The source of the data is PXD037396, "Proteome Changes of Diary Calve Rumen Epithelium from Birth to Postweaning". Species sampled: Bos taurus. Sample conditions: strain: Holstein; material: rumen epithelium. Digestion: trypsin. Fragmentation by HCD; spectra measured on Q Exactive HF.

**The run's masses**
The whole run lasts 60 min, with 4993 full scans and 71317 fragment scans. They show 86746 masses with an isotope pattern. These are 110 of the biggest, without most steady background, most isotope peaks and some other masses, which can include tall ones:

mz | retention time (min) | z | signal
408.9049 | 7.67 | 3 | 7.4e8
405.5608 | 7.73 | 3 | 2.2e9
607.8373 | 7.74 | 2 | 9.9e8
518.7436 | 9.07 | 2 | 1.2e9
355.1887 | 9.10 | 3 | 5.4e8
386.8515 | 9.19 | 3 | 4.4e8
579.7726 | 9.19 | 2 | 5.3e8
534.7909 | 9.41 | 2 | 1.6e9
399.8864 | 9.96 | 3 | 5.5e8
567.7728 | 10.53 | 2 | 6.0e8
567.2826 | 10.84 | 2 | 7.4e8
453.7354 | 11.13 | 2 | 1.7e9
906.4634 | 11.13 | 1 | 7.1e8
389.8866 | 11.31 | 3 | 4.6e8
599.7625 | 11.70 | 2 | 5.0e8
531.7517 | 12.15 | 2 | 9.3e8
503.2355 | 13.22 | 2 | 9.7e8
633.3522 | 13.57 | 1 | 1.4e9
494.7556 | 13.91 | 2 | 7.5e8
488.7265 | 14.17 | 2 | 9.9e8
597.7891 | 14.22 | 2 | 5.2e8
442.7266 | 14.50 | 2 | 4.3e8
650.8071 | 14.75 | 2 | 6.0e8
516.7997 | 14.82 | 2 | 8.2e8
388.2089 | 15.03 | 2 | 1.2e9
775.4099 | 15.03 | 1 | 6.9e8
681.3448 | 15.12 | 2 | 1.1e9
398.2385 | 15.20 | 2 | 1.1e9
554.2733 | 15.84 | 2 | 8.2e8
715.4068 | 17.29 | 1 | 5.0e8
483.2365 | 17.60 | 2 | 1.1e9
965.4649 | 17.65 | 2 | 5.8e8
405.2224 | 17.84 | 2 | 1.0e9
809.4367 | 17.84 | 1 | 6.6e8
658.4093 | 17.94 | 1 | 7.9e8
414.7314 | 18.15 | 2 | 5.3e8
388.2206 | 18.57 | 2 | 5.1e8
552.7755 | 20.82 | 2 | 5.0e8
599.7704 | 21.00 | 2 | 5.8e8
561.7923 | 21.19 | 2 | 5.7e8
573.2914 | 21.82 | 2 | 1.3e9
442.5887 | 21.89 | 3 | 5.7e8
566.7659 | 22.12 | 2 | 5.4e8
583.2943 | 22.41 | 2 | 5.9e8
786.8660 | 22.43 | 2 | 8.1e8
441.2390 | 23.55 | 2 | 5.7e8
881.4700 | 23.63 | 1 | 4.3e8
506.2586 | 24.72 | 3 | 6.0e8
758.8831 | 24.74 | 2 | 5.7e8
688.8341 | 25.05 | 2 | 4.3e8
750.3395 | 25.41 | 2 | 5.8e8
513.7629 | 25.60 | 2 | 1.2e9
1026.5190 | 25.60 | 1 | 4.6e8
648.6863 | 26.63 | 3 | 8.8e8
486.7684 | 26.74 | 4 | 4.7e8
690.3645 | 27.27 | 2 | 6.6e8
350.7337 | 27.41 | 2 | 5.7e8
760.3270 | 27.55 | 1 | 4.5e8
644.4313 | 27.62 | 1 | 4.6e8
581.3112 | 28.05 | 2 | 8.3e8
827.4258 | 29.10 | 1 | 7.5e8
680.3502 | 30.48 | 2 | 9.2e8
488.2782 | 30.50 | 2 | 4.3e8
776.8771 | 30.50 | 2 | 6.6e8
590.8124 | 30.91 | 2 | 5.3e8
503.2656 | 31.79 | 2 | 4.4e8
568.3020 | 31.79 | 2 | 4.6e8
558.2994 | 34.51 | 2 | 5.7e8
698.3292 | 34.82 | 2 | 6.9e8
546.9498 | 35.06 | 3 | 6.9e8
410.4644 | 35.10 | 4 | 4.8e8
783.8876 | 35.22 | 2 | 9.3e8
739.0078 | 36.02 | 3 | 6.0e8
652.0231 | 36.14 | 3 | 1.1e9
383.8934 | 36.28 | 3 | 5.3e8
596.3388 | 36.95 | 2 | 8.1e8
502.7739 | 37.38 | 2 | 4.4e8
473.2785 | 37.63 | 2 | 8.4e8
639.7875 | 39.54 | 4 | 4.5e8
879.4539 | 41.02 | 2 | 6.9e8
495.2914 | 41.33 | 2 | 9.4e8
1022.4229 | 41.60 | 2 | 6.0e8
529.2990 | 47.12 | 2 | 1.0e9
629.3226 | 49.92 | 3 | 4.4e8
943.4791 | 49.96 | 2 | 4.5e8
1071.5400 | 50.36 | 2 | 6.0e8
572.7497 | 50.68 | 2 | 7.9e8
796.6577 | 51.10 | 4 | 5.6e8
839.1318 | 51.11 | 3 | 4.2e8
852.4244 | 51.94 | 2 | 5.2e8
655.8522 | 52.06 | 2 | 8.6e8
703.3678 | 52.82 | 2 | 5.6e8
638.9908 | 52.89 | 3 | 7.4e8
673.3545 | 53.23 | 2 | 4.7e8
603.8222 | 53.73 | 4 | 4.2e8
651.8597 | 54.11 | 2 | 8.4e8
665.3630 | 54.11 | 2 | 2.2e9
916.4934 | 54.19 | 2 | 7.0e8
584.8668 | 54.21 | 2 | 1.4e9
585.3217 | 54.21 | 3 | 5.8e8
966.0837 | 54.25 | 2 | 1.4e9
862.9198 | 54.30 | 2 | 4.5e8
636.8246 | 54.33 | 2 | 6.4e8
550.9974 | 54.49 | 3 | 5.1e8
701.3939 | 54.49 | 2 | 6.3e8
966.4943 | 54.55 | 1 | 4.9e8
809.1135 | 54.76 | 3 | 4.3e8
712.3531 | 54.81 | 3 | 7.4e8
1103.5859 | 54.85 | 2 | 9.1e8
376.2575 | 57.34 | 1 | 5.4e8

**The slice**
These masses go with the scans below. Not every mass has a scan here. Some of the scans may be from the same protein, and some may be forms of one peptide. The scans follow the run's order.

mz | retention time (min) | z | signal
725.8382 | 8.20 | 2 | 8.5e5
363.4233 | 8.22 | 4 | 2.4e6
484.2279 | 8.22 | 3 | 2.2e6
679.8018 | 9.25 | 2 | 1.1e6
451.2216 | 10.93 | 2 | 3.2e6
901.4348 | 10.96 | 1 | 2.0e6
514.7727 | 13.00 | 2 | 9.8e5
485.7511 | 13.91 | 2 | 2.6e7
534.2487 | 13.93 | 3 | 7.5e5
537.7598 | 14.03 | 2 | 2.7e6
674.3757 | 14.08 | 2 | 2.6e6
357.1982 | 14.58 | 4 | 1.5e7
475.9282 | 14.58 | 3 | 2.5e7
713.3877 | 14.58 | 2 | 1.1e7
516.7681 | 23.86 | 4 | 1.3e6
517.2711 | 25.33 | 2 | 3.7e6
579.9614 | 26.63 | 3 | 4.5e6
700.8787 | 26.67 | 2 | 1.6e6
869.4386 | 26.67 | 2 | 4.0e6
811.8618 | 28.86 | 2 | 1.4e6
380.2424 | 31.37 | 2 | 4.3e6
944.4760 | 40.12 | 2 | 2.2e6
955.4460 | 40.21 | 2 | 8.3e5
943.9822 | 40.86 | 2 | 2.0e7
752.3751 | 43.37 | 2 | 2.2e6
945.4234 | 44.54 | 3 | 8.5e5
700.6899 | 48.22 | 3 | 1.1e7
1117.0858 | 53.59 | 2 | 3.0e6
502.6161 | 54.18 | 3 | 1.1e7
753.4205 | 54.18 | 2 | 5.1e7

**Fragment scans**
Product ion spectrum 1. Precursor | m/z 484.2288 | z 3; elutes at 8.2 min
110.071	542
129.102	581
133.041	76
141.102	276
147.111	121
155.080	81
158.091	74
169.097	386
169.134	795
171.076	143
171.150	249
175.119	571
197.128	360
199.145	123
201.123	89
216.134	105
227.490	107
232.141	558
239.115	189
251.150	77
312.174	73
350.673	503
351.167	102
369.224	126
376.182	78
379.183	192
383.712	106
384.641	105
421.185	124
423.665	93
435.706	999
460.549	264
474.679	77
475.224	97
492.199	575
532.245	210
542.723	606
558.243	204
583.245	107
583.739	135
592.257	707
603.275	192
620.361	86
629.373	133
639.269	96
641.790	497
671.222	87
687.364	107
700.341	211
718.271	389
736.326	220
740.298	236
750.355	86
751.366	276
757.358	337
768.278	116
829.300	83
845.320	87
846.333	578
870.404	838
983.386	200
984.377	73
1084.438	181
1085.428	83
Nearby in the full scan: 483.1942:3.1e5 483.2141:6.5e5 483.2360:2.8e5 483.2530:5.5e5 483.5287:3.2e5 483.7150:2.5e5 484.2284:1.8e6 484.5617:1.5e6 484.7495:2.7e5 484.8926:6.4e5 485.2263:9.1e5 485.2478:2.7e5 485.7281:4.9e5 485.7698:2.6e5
Match: APVVTHQC(+57.02)HMDR, probability 99%
Ion assignments: y9^2 at 592.257, y8^2 at 542.723, y6 at 846.333, y7^2 at 492.199, y1 at 175.119, imm. H at 110.071, y10^2 at 641.790, y5 at 718.271, b2 at 169.097, a2 at 141.102, y11^3 at 460.549, y4 at 558.243, y7 at 983.386, y8 at 1084.438, y9-NH3^2 at 583.739, y3 at 421.185, y9-H2O^2 at 583.245, y6^2 at 423.665, y6-NH3 at 829.300, imm. C(cam) at 133.041, y1-NH3 at 158.091

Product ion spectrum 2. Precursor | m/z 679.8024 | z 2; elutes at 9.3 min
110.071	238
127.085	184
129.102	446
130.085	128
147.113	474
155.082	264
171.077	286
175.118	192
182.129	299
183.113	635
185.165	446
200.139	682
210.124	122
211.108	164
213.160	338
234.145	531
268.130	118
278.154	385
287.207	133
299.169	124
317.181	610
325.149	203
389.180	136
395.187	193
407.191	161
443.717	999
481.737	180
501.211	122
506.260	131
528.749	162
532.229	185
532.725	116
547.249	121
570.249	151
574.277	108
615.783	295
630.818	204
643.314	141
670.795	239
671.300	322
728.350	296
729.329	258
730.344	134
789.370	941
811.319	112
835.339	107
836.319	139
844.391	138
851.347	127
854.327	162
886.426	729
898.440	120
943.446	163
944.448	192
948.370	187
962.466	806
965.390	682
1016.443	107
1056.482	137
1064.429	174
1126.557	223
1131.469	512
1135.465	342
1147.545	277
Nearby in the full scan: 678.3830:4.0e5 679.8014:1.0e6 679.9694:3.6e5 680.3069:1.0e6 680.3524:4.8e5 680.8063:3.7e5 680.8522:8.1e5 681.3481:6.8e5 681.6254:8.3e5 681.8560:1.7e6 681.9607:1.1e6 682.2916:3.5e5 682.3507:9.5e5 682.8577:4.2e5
Match: QVDGDNSHVEMK, probability 99%
Ion assignments: a2 at 200.139, y10 at 1131.469, y1 at 147.113, y1-H2O at 129.102, y2 at 278.154, precursor-NH3^2 at 671.300, y11^2 at 615.783, precursor-H2O^2 at 670.795, imm. H at 110.071, b3-H2O at 325.149, b10-H2O^2 at 532.229, b10-NH3 at 1064.429, b2-NH3 at 211.108, y3 at 407.191, y5 at 643.314, b8-NH3 at 836.319, y7 at 844.391, y3-H2O at 389.180, y6 at 730.344, y4 at 506.260, y1-NH3 at 130.085, b2-H2O at 210.124, b10-NH3^2 at 532.725, y9 at 1016.443, b8-H2O at 835.339

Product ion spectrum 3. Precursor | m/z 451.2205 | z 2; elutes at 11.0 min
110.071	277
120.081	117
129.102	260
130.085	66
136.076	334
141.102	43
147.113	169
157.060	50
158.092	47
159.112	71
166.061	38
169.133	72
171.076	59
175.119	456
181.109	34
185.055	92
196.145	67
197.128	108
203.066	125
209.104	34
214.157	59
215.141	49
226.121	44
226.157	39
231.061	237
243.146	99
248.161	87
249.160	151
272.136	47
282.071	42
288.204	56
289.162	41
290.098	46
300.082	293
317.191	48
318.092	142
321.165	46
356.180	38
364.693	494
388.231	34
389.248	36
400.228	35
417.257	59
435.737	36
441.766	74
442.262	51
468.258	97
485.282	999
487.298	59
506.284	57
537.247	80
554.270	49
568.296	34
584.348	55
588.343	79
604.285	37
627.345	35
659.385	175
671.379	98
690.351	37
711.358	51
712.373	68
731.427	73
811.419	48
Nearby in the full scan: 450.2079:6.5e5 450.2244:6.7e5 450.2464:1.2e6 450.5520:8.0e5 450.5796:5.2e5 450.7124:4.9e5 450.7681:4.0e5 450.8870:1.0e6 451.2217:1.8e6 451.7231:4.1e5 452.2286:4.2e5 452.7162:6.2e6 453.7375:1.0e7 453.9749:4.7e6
Match: DDSVPVNR, probability 99%
Ion assignments: y4 at 485.282, y1 at 175.119, b3-H2O at 300.082, b2 at 231.061, b3 at 318.092, a2 at 203.066, int VP at 197.128, y4^2 at 243.146, y6 at 671.379, y4-NH3 at 468.258, int VP-CO at 169.133, y5 at 584.348, y2-NH3 at 272.136, y1-NH3 at 158.092, a3 at 290.098, y2 at 289.162, y3 at 388.231

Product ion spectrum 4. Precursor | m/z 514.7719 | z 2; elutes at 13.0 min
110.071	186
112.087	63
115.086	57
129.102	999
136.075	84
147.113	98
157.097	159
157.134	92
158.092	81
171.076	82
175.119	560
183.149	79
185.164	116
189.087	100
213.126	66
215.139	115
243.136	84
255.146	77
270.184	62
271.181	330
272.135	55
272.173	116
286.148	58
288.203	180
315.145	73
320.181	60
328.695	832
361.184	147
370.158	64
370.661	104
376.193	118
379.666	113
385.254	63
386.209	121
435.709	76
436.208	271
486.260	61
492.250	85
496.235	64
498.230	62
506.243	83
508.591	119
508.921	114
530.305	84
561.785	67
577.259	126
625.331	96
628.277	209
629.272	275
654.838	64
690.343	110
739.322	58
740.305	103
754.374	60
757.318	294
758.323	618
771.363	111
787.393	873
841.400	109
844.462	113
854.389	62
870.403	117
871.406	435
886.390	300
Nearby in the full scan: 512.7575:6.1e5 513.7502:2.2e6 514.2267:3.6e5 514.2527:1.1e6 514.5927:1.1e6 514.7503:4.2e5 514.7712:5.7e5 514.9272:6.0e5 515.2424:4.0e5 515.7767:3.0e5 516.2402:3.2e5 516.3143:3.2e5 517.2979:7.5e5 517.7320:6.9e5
Match: (+42.01)-AKPLTDGER, probability 99%
Ion assignments: y7 at 787.393, y1 at 175.119, y3 at 361.184, y5 at 577.259, y6 at 690.343, y1-NH3 at 158.092, imm. R-NH3 at 112.087, y2-H2O at 286.148

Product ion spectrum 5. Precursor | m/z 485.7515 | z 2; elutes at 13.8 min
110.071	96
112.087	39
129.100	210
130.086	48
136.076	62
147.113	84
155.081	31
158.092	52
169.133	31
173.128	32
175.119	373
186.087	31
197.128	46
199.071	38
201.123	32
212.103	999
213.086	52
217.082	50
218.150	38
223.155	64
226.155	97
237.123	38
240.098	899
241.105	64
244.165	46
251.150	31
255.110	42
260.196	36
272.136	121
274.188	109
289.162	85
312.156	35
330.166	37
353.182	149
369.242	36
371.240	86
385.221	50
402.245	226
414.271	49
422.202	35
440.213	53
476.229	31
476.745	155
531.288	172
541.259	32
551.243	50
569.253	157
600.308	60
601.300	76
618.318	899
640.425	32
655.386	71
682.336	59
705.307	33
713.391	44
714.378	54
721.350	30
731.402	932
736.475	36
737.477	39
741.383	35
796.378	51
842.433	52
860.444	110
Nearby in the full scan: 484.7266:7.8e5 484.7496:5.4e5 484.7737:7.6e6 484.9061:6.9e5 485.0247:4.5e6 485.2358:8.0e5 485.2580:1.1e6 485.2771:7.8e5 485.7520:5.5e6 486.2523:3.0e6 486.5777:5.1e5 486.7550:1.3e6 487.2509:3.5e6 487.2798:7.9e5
Match: (-17.03)-QAGLSEQVR, probability 75%
Ion assignments: a3 at 212.103, y6 at 731.402, y5 at 618.318, b3 at 240.098, y1 at 175.119, y3 at 402.245, y4 at 531.288, b6 at 569.253, precursor-H2O^2 at 476.745, b4 at 353.182, y2 at 274.188, y5-H2O at 600.308, y6-NH3 at 714.378, b5 at 440.213, y8-NH3 at 842.433, y1-NH3 at 158.092, b8 at 796.378, y3-NH3 at 385.221, int SE at 217.082, b6-H2O at 551.243, y6-H2O at 713.391, imm. R-NH3 at 112.087, int SE-H2O at 199.071, int LSE at 330.166, int LSE-H2O at 312.156, b5-H2O at 422.202, int LS-CO at 173.128, int LS at 201.123, a6 at 541.259, a2 at 155.081

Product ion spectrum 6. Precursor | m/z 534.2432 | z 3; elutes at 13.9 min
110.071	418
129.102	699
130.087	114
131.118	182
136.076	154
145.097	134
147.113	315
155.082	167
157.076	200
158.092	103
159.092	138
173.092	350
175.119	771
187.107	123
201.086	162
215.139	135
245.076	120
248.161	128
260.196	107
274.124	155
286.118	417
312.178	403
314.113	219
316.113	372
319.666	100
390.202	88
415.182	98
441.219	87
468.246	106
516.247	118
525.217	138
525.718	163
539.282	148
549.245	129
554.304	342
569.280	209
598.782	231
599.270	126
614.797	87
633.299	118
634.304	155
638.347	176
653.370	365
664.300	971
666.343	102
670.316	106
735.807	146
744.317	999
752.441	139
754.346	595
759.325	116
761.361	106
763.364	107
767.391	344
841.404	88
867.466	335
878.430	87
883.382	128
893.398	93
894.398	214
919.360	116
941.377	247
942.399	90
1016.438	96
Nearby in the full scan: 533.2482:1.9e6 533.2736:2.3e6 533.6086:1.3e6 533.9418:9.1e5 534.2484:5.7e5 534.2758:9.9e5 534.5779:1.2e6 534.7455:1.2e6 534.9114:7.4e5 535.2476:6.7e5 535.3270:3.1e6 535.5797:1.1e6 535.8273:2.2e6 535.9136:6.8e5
Match: LC(+57.02)MVRPC(+57.02)DQEHR, probability 99%
Ion assignments: y11^2 at 744.317, y10^2 at 664.300, y1 at 175.119, imm. H at 110.071, y2 at 312.178, y7 at 941.377, y9^2 at 598.782, y4 at 569.280, b2 at 274.124, y11-NH3^2 at 735.807, y8^2 at 549.245, y1-NH3 at 158.092, y3 at 441.219

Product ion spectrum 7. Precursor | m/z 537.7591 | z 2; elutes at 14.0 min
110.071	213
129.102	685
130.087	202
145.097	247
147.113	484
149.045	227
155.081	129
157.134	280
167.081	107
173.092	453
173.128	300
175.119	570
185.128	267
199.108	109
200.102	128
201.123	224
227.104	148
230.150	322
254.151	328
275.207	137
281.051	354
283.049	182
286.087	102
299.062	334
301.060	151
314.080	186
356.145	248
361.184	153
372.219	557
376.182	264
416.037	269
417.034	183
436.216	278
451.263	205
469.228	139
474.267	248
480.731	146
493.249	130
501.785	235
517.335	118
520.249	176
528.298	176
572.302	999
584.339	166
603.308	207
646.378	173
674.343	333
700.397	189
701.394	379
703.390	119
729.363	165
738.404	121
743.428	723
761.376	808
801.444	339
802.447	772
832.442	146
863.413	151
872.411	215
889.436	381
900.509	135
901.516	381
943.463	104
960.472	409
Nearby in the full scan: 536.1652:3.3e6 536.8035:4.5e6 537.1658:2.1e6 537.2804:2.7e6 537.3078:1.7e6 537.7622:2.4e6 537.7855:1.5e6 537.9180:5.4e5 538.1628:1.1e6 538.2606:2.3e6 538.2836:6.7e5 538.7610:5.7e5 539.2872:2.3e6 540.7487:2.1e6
Match: no peptide assigned
A peptide near this m/z would explain some peaks: IAQSAELADR, 2+, precursor 537.28. Ions: y1 at 175.119, b2 at 185.128, y3 at 361.184, y4 at 474.267, y5 at 603.308, y6 at 674.343, y7 at 761.376, y8 at 889.436, y9 at 960.472

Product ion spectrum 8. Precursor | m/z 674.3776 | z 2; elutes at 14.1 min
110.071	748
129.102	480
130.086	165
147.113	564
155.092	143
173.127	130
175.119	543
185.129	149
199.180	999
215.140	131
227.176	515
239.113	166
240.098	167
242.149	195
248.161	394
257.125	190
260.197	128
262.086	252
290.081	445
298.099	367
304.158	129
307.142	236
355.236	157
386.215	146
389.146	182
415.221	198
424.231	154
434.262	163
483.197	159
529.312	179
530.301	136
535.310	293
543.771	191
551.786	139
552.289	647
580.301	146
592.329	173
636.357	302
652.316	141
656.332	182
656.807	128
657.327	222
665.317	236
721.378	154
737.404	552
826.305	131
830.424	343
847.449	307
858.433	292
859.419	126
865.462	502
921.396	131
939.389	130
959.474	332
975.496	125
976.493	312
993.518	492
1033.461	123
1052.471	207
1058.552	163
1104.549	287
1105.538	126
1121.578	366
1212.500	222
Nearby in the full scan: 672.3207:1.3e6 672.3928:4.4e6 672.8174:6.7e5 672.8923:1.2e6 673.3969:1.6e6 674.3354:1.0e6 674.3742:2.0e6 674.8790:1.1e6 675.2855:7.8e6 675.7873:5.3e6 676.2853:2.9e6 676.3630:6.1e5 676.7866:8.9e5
Match: LLQQQTTTTSVK, probability 99%
Ion assignments: a2 at 199.180, y10-H2O^2 at 552.289, y1 at 147.113, y7 at 737.404, b2 at 227.176, y8 at 865.462, y9 at 993.518, y1-H2O at 129.102, y10 at 1121.578, y9-NH3 at 976.493, y8-H2O at 847.449, y6 at 636.357, y5 at 535.310, y10-NH3 at 1104.549, int LQ at 242.149, int QQ at 257.125, y1-NH3 at 130.086, y4 at 434.262, b3 at 355.236, y8-H2O^2 at 424.231
Probably mixed in: HC(+57.02)LLTC(+57.02)EEC(+57.02)K, 2+, precursor 675.29. Ions: b2 at 298.099, y2 at 307.142, y6 at 826.305, y7 at 939.389, y8 at 1052.471, y9 at 1212.500

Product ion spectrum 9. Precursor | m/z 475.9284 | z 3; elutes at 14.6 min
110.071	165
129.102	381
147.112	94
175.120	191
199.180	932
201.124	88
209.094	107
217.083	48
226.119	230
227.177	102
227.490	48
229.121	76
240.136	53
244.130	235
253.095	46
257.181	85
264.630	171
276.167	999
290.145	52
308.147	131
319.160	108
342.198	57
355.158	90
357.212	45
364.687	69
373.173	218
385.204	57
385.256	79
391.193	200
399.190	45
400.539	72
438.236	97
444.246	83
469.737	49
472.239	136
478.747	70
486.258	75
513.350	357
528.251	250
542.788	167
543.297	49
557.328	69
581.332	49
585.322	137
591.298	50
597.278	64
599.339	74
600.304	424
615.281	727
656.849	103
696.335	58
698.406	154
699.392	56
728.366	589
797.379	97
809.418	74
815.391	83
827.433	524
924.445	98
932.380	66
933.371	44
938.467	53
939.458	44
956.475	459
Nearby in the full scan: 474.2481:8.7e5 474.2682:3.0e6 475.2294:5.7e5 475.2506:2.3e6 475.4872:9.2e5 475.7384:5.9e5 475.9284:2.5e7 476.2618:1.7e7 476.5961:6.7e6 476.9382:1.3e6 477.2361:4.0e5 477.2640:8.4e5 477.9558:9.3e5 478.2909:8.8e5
Match: LIDKEVISHDTR, probability 99%
Ion assignments: y2 at 276.167, a2 at 199.180, y5 at 615.281, y6 at 728.366, y7 at 827.433, y8 at 956.475, y10^2 at 600.304, y4 at 528.251, int DK at 244.130, int DKE at 373.173, y3 at 391.193, y1 at 175.120, y4^2 at 264.630, y9^2 at 542.788, imm. H at 110.071, b6 at 698.406, int DKEV at 472.239, y5^2 at 308.147, y11^2 at 656.849, b2 at 227.177, y11^3 at 438.236, int DKE-H2O at 355.158, int IS at 201.124, int IDKE at 486.258, b5 at 599.339, y7-H2O at 809.418, y10^3 at 400.539, y8^2 at 478.747, y6^2 at 364.687, y5-H2O at 597.278, b3 at 342.198, y8-H2O at 938.467, y10-H2O^2 at 591.298, b5-H2O at 581.332, y8-H2O^2 at 469.737, int DT at 217.083, int IDK at 357.212, y8-NH3 at 939.458

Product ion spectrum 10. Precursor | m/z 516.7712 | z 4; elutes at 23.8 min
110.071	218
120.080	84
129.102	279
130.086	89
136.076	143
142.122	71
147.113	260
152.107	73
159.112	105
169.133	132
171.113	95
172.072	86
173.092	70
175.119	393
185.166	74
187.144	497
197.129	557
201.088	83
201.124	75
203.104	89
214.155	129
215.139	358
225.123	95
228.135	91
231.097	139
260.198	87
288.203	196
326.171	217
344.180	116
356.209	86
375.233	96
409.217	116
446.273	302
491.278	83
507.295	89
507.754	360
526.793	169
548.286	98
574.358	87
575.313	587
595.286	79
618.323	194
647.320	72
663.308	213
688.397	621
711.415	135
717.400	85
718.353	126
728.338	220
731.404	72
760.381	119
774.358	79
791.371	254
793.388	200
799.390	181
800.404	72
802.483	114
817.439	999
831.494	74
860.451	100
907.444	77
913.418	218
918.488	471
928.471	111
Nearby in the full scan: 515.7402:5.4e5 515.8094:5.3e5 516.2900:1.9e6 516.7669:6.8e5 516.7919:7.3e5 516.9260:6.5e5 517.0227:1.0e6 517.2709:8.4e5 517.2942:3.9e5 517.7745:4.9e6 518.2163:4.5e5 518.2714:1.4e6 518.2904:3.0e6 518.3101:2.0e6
Match: IMRPDDANVAGNVHGGTVLK, probability 99%
Ion assignments: y1-H2O at 129.102, y1 at 147.113, b6 at 728.338, b8 at 913.418, imm. H at 110.071, b7 at 799.390, y11^2 at 526.793, y7 at 711.415, y1-NH3 at 130.086, y2 at 260.198, y6 at 574.358, y7^2 at 356.209, y10^2 at 491.278, b15^2 at 774.358
Probably mixed in: LTELEATVR, 2+, precursor 516.29. Ions: y1 at 175.119, b2 at 215.139, b3 at 344.180, y3 at 375.233, y4 at 446.273, y5 at 575.313, y6 at 688.397, y7 at 817.439, y8 at 918.488

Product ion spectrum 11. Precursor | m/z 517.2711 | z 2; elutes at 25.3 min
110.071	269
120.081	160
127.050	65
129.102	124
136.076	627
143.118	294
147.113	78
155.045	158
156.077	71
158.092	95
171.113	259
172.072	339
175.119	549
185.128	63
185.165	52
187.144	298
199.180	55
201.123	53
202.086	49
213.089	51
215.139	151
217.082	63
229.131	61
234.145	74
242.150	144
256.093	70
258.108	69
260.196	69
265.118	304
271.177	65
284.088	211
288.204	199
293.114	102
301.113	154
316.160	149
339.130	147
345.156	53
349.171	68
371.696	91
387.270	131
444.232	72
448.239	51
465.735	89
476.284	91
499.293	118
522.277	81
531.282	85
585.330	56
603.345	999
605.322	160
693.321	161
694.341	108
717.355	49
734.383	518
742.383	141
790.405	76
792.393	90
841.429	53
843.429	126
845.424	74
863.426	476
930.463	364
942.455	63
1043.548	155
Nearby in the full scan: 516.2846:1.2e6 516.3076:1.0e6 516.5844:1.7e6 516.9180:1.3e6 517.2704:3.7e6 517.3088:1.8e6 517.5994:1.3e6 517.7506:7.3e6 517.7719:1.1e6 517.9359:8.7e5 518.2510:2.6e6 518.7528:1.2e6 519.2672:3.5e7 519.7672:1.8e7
Match: GLAVNMVDSK, probability 99%
Ion assignments: y8 at 863.426, a2 at 143.118, b2 at 171.113, y6 at 693.321, b3 at 242.150, y1-H2O at 129.102, y7 at 792.393, y1 at 147.113, y2 at 234.145, y8-H2O at 845.424, y3 at 349.171, y4 at 448.239
Probably mixed in: GNEMSEVLR, 2+, precursor 517.75. Ions: b2 at 172.072, y1 at 175.119, y2 at 288.204, b3 at 301.113, y3 at 387.270, y5 at 603.345, y6 at 734.383

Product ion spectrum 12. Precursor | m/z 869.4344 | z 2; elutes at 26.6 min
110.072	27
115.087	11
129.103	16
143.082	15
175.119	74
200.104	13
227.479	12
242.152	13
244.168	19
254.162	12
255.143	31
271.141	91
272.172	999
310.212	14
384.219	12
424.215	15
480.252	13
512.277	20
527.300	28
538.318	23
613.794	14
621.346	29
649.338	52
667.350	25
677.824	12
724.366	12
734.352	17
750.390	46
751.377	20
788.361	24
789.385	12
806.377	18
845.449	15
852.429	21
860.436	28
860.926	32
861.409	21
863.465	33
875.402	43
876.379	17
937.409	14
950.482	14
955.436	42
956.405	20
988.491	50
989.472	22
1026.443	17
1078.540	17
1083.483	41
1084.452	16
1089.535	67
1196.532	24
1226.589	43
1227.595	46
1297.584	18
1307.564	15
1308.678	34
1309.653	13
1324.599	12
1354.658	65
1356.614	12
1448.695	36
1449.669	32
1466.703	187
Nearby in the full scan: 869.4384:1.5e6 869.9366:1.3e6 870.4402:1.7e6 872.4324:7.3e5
Match: AAQIGAHTLSGAC(+57.02)LDPR, probability 99%
Ion assignments: y2 at 272.172, b15 at 1466.703, b3 at 271.141, y1 at 175.119, y10 at 1089.535, y13 at 1354.658, b7 at 649.338, y9 at 988.491, b8 at 750.390, y11 13C at 1227.595, y8 at 875.402, y11 at 1226.589, b15-H2O at 1448.695, b9 at 863.465, precursor-NH3^2 at 860.926, b15-NH3 at 1449.669, y2-NH3 at 255.143, a7 at 621.346, precursor-H2O^2 at 860.436, imm. H at 110.072, b14-H2O^2 at 667.350, y7 at 788.361, b6 at 512.277, b5-NH3 at 424.215, b9-H2O at 845.449, b2 at 143.082, y11^2 at 613.794, int AQ at 200.104, y2-H2O at 254.162, y13^2 at 677.824, b4 at 384.219, y15-H2O^2 at 789.385, a2 at 115.087

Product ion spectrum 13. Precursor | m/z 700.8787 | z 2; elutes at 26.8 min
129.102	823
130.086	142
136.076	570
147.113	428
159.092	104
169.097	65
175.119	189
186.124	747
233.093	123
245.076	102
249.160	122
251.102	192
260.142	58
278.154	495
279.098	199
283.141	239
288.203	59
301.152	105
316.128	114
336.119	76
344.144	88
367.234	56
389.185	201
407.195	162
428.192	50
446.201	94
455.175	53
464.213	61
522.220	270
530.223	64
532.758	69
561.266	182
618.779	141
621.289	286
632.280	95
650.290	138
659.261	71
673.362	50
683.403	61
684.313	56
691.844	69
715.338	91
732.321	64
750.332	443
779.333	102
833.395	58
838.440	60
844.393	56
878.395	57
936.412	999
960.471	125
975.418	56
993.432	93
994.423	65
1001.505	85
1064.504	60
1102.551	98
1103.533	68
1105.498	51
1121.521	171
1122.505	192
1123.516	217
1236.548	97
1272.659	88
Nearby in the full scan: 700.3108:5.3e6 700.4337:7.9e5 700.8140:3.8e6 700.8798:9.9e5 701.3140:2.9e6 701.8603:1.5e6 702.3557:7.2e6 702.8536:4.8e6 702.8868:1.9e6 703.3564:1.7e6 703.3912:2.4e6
Match: KGITYNYVISSR, probability 99%
Ion assignments: b2 at 186.124, imm. Y at 136.076, y1 at 175.119, y9 at 1102.551, y11 at 1272.659, y8 at 1001.505, b2-NH3 at 169.097, y7 at 838.440

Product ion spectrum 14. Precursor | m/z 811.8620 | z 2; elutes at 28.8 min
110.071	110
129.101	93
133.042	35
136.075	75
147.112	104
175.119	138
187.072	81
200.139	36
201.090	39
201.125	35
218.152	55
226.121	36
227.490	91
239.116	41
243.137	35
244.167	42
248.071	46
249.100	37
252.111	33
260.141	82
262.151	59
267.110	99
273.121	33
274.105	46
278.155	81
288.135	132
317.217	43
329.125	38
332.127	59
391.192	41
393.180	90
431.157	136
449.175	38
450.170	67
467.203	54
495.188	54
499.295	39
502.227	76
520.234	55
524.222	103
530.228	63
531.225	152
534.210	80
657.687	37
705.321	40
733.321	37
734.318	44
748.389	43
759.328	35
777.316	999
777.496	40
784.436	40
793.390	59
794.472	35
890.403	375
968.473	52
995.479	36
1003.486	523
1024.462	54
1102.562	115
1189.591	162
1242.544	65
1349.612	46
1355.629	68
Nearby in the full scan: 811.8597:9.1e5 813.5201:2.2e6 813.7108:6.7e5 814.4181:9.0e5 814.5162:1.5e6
Match: GESC(+57.02)SVLLPC(+57.02)EESR, probability 99%
Ion assignments: y6 at 777.316, y8 at 1003.486, y7 at 890.403, y10 at 1189.591, y1 at 175.119, y9 at 1102.562, b2 at 187.072, y4-H2O at 502.227, y2 at 262.151, y4 at 520.234, y11 at 1349.612, b3 at 274.105, int SC(+57.02) at 248.071, y3 at 391.192, a7 at 705.321, b7 at 733.321, imm. C(cam) at 133.042

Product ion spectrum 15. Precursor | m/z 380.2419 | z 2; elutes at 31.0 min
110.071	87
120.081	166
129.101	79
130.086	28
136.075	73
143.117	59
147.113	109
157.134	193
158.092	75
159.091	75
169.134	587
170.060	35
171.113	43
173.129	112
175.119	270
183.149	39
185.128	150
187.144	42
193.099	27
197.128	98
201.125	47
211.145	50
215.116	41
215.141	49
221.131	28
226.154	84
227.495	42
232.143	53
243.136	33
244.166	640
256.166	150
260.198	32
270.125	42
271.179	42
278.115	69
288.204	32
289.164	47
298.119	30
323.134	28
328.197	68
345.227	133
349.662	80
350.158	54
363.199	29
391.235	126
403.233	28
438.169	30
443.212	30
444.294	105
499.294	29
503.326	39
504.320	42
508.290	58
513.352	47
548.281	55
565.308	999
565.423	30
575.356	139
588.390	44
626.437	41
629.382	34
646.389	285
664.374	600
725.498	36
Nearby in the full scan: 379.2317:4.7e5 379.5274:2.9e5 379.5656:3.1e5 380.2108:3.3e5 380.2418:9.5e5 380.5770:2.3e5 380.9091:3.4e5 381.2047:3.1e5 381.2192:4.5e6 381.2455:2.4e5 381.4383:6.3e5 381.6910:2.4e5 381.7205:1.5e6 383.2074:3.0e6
Match: IAALFPK, probability 99%
Ion assignments: y2 at 244.166, y6 at 646.389, a2 at 157.134, imm. F at 120.081, b2 at 185.128, b3 at 256.166, y5 at 575.356, y3 at 391.235, y1 at 147.113, y2-H2O at 226.154, y1-H2O at 129.101, y4 at 504.320, int AALF at 403.233, y1-NH3 at 130.086

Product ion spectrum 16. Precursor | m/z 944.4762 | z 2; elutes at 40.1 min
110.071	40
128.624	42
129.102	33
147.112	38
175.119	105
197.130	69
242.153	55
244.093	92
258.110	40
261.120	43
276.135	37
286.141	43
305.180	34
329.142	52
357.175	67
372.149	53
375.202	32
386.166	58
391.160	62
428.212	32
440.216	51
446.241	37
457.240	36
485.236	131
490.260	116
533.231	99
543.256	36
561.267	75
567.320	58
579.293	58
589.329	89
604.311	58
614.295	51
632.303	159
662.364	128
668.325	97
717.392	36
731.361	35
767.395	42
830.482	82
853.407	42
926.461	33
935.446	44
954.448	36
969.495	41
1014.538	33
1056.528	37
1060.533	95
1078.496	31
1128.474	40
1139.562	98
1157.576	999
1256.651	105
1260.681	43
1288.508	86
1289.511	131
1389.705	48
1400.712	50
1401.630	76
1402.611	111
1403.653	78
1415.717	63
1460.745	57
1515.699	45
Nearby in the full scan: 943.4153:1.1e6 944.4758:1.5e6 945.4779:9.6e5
Match: AAVDAGFVPN(+0.98)DLQVGQTGK, probability 98%
Ion assignments: y11 at 1157.576, b7 at 632.303, b6 at 485.236, y5 at 490.260, y12 at 1256.651, y11-H2O at 1139.562, int PN(+0.98)DLQV at 668.325, y10 at 1060.533, int DAG at 244.093, y6 at 589.329, y8 at 830.482, int VP at 197.130, b4 at 357.175, int DAGF at 391.160, y11^2 at 579.293, a7 at 604.311, y14 at 1460.745, b3 at 242.153, b7-H2O at 614.295, int AVD at 286.141, y1 at 147.112, int AGF at 276.135, y7 at 717.392, a6 at 457.240, b8 at 731.361, y3 at 305.180, y1-H2O at 129.102, b5 at 428.212, int AGFV at 375.202

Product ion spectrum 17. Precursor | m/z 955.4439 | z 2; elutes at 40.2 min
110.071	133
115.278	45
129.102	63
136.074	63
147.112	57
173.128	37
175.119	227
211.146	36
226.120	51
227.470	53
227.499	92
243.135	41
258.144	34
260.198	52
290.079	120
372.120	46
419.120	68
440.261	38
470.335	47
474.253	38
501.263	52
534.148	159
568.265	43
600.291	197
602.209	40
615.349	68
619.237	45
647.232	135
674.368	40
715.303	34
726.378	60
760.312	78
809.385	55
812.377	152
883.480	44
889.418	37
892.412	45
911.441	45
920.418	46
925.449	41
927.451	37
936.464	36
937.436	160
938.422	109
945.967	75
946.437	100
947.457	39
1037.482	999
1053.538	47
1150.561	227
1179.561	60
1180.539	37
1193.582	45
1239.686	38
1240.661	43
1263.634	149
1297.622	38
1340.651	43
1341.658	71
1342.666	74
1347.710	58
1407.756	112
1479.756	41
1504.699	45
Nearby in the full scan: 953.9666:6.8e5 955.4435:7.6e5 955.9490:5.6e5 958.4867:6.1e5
Match: C(+57.02)EEDLLLPQPDC(+57.02)PAPR, probability 99%
Ion assignments: y9 at 1037.482, y1 at 175.119, y10 at 1150.561, y5 at 600.291, b4 at 534.148, y7 at 812.377, y11 at 1263.634, b5 at 647.232, b2 at 290.079, precursor-H2O^2 at 946.437, b6 at 760.312, b3 at 419.120, a5 at 619.237, y4 at 440.261

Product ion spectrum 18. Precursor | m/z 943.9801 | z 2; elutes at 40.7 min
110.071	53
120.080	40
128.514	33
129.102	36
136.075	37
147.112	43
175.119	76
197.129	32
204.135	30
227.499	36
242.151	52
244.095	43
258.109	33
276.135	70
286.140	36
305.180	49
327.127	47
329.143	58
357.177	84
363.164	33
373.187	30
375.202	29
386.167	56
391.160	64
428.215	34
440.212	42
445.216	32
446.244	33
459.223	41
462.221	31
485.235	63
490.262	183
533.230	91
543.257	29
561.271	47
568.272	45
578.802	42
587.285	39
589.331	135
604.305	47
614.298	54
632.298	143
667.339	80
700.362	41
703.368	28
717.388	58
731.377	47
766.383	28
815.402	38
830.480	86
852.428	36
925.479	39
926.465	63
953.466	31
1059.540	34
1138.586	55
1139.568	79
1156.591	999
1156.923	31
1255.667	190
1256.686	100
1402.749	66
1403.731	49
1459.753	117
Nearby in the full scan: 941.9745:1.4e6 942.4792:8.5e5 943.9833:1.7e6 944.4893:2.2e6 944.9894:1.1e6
Compared with scan 16, the neutral mass is about 0.99 Da lighter. Recurring here: that scan's b7, b8, y1, y3, y5, y6, y7 and y8. Moved by the same mass, divided by the ion's charge: scan 16's y10 to 1059.540, y11 to 1156.591, y11^2 to 578.802, y12 to 1255.667, y14 to 1459.753.
Match: AAVDAGFVPNDLQVGQTGK, probability 99%
Ion assignments: y11 at 1156.591, y12 at 1255.667, y5 at 490.262, b7 at 632.298, y6 at 589.331, y14 at 1459.753, y8 at 830.480, b4 at 357.177, int PNDLQV at 667.339, y11-NH3 at 1139.568, int AGF at 276.135, y13 at 1402.749, int DAGF at 391.160, b6 at 485.235, y7 at 717.388, y11-H2O at 1138.586, b7-H2O at 614.298, b3 at 242.151, y3 at 305.180, int PND at 327.127, b8 at 731.377, a7 at 604.305, int PNDLQ at 568.272, int DAG at 244.095, y1 at 147.112, int PNDL at 440.212, y11^2 at 578.802, y7-NH3 at 700.362, imm. F at 120.080, int AVD at 286.140, y1-H2O at 129.102, y10 at 1059.540, b5 at 428.215, int VP at 197.129, y2 at 204.135, int AGFV at 375.202

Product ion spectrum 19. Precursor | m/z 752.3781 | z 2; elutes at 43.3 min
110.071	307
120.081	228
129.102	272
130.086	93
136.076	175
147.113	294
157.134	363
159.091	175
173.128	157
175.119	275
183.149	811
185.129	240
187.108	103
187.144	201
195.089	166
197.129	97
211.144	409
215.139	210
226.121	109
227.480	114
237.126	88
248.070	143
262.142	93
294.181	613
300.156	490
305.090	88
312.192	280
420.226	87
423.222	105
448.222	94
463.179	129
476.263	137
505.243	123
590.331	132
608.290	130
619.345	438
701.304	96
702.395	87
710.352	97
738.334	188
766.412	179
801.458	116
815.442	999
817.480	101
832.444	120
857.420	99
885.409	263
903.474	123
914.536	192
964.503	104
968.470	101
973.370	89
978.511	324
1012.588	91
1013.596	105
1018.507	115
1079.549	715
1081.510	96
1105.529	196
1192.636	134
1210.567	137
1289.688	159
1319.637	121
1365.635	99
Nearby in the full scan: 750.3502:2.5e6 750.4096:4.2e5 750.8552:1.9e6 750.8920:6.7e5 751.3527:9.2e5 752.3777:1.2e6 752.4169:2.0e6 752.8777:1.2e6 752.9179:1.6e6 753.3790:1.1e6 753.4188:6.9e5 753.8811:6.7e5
Match: ALDVSDHFPVEFK, probability 99%
Ion assignments: y2 at 294.181, b3 at 300.156, y5 at 619.345, a2 at 157.134, imm. H at 110.071, y1 at 147.113, y1-H2O at 129.102, b8 at 885.409, b2 at 185.129, imm. F at 120.081, y9 at 1105.529, b7 at 738.334, y6 at 766.412, b11 at 1210.567, y7 at 903.474, y11 at 1319.637, y8 at 1018.507, y3 at 423.222, a8 at 857.420, y1-NH3 at 130.086

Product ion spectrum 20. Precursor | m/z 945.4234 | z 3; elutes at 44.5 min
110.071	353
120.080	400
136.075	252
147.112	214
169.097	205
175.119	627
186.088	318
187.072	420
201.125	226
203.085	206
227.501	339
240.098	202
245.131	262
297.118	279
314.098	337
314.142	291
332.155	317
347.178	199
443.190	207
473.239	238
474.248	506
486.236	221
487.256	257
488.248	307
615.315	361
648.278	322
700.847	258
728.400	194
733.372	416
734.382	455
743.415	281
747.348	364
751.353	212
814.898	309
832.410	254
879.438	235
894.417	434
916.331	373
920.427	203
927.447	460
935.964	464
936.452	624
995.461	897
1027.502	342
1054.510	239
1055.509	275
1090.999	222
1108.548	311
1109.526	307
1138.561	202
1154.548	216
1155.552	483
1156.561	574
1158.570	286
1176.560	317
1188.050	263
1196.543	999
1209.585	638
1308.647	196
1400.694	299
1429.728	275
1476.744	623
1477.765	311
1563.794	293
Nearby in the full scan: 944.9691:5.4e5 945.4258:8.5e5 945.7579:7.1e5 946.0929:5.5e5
Match: EGAGQPDFC(+57.02)DGHSPAVTITFVC(+57.02)PSER, probability 99%
Ion assignments: y21^2 at 1196.543, y8 at 995.461, y10 at 1209.585, y1 at 175.119, y13 at 1476.744, y7 at 894.417, b2 at 187.072, imm. F at 120.080, y6 at 747.348, imm. H at 110.071, y5 at 648.278, int GAG at 186.088, y9 at 1108.548, y4 at 488.248, y14 at 1563.794, b4-H2O at 297.118, y16^2 at 879.438, b5 at 443.190, b3-H2O at 240.098

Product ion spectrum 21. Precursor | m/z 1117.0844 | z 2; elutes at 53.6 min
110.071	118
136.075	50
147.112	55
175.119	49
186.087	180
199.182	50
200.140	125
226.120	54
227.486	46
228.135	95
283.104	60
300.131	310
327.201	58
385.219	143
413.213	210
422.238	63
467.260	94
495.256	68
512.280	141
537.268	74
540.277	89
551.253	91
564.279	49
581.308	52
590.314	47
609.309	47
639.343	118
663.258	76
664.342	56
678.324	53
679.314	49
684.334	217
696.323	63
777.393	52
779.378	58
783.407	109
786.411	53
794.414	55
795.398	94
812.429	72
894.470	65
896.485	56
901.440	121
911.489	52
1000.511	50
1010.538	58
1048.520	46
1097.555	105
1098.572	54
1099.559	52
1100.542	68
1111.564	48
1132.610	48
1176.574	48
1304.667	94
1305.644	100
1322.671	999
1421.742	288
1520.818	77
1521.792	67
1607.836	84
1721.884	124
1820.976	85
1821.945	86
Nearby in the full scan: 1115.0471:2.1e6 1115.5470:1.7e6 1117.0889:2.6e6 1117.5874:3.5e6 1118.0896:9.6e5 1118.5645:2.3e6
Match: GQNIVNSVVPQSNLVFDFQK, probability 99%
Ion assignments: y11 at 1322.671, b3 at 300.131, y12 at 1421.742, y5 at 684.334, b4 at 413.213, b2 at 186.087, a4 at 385.219, b5 at 512.280, int NI-CO at 200.140, y15 at 1721.884, int PQSNLV at 639.343, y6 at 783.407, y9 at 1097.555, y11-NH3 at 1305.644, int NI at 228.135, b8-NH3 at 795.398, y11-H2O at 1304.667, int PQSNL at 540.277, y16 at 1820.976, y14 at 1607.836, y13 at 1520.818, y4 at 537.268, b8 at 812.429, b5-NH3 at 495.256, b9-NH3 at 894.470, y3 at 422.238, b7-NH3 at 696.323, b3-NH3 at 283.104, y8 at 1010.538, int NIV at 327.201, y7 at 896.485, b8-H2O at 794.414, y1 at 147.112, int PQ at 226.120, b9 at 911.489, b6-NH3 at 609.309

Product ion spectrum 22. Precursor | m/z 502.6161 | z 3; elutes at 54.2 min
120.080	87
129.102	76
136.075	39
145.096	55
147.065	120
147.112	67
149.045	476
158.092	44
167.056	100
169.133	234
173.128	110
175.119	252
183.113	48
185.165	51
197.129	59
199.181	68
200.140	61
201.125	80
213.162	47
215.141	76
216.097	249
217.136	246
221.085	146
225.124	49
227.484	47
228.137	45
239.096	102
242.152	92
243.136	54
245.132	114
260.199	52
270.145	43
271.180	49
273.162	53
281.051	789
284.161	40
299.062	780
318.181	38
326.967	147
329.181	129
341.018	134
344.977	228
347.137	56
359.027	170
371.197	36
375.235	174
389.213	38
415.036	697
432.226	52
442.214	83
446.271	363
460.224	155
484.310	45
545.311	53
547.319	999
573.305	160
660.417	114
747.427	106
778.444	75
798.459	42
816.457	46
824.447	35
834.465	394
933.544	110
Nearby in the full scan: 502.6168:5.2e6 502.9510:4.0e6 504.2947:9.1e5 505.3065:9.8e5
Match: LMSQIVSSITASLR, probability 99%
Ion assignments: y5 at 547.319, y8 at 834.465, y4 at 446.271, y1 at 175.119, a2 at 217.136, y3 at 375.235, b5 at 573.305, b4 at 460.224, int SQI at 329.181, b2 at 245.132, y9 at 933.544, b4-H2O at 442.214, int MSQ at 347.137, a5 at 545.311, a4 at 432.226, y2-NH3 at 271.180, y8-H2O at 816.457, y1-NH3 at 158.092

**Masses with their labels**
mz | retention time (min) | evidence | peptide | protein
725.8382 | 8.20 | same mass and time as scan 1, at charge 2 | APVVTHQC(+57.02)HMDR | TCAF2
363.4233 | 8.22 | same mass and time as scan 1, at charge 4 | APVVTHQC(+57.02)HMDR | TCAF2
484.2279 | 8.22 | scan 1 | APVVTHQC(+57.02)HMDR | TCAF2
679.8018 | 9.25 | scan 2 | QVDGDNSHVEMK | TFRC
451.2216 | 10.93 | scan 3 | DDSVPVNR | ETFDH
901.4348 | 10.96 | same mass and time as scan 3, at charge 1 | DDSVPVNR | ETFDH
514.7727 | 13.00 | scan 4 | (+42.01)-AKPLTDGER | PYGB
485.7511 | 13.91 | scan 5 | (-17.03)-QAGLSEQVR (uncertain) | -
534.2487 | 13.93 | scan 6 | LC(+57.02)MVRPC(+57.02)DQEHR | CCN3
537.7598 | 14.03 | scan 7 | unassigned | -
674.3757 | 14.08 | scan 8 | LLQQQTTTTSVK | KRT4
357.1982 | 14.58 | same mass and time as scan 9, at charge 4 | LIDKEVISHDTR | CYB5R3
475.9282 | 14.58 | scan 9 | LIDKEVISHDTR | CYB5R3
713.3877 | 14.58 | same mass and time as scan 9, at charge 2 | LIDKEVISHDTR | CYB5R3
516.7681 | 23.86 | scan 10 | IMRPDDANVAGNVHGGTVLK | ACOT7
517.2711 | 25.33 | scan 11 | GLAVNMVDSK | DDX19A
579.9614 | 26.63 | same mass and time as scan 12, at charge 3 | AAQIGAHTLSGAC(+57.02)LDPR | ETFDH
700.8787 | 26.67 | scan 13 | KGITYNYVISSR | DNASE1L3
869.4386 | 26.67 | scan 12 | AAQIGAHTLSGAC(+57.02)LDPR | ETFDH
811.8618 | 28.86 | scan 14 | GESC(+57.02)SVLLPC(+57.02)EESR | CCN3
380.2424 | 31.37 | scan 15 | IAALFPK | PYGL
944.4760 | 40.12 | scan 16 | AAVDAGFVPN(+0.98)DLQVGQTGK | a variant or close relative of ETFA
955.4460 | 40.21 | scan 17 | C(+57.02)EEDLLLPQPDC(+57.02)PAPR | CCN3
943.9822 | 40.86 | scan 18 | AAVDAGFVPNDLQVGQTGK | a variant or close relative of ETFA
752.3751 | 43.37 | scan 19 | ALDVSDHFPVEFK | DNASE1L3
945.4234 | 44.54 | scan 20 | EGAGQPDFC(+57.02)DGHSPAVTITFVC(+57.02)PSER | IGF2R
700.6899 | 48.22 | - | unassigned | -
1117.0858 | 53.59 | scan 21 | GQNIVNSVVPQSNLVFDFQK | DNASE1L3
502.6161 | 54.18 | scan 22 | LMSQIVSSITASLR | TUBA1C
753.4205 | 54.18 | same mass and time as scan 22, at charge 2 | LMSQIVSSITASLR | TUBA1C

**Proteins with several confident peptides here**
- Scans 3 and 12: 2 peptides of Electron transfer flavoprotein-ubiquinone oxidoreductase, mitochondrial (ETFDH, Q2KIG0). These scans cover residues 106-122 and 541-548 of its 617 residues.
- Scans 6, 14 and 17: 3 peptides of CCN family member 3 (CCN3, F6QFT2). These scans cover residues 81-94, 153-168 and 253-264 of its 355 residues.
- Scans 13, 19 and 21: 3 peptides of Deoxyribonuclease (DNASE1L3, F1MGQ1). These scans cover residues 81-92, 240-259 and 268-280 of its 305 residues.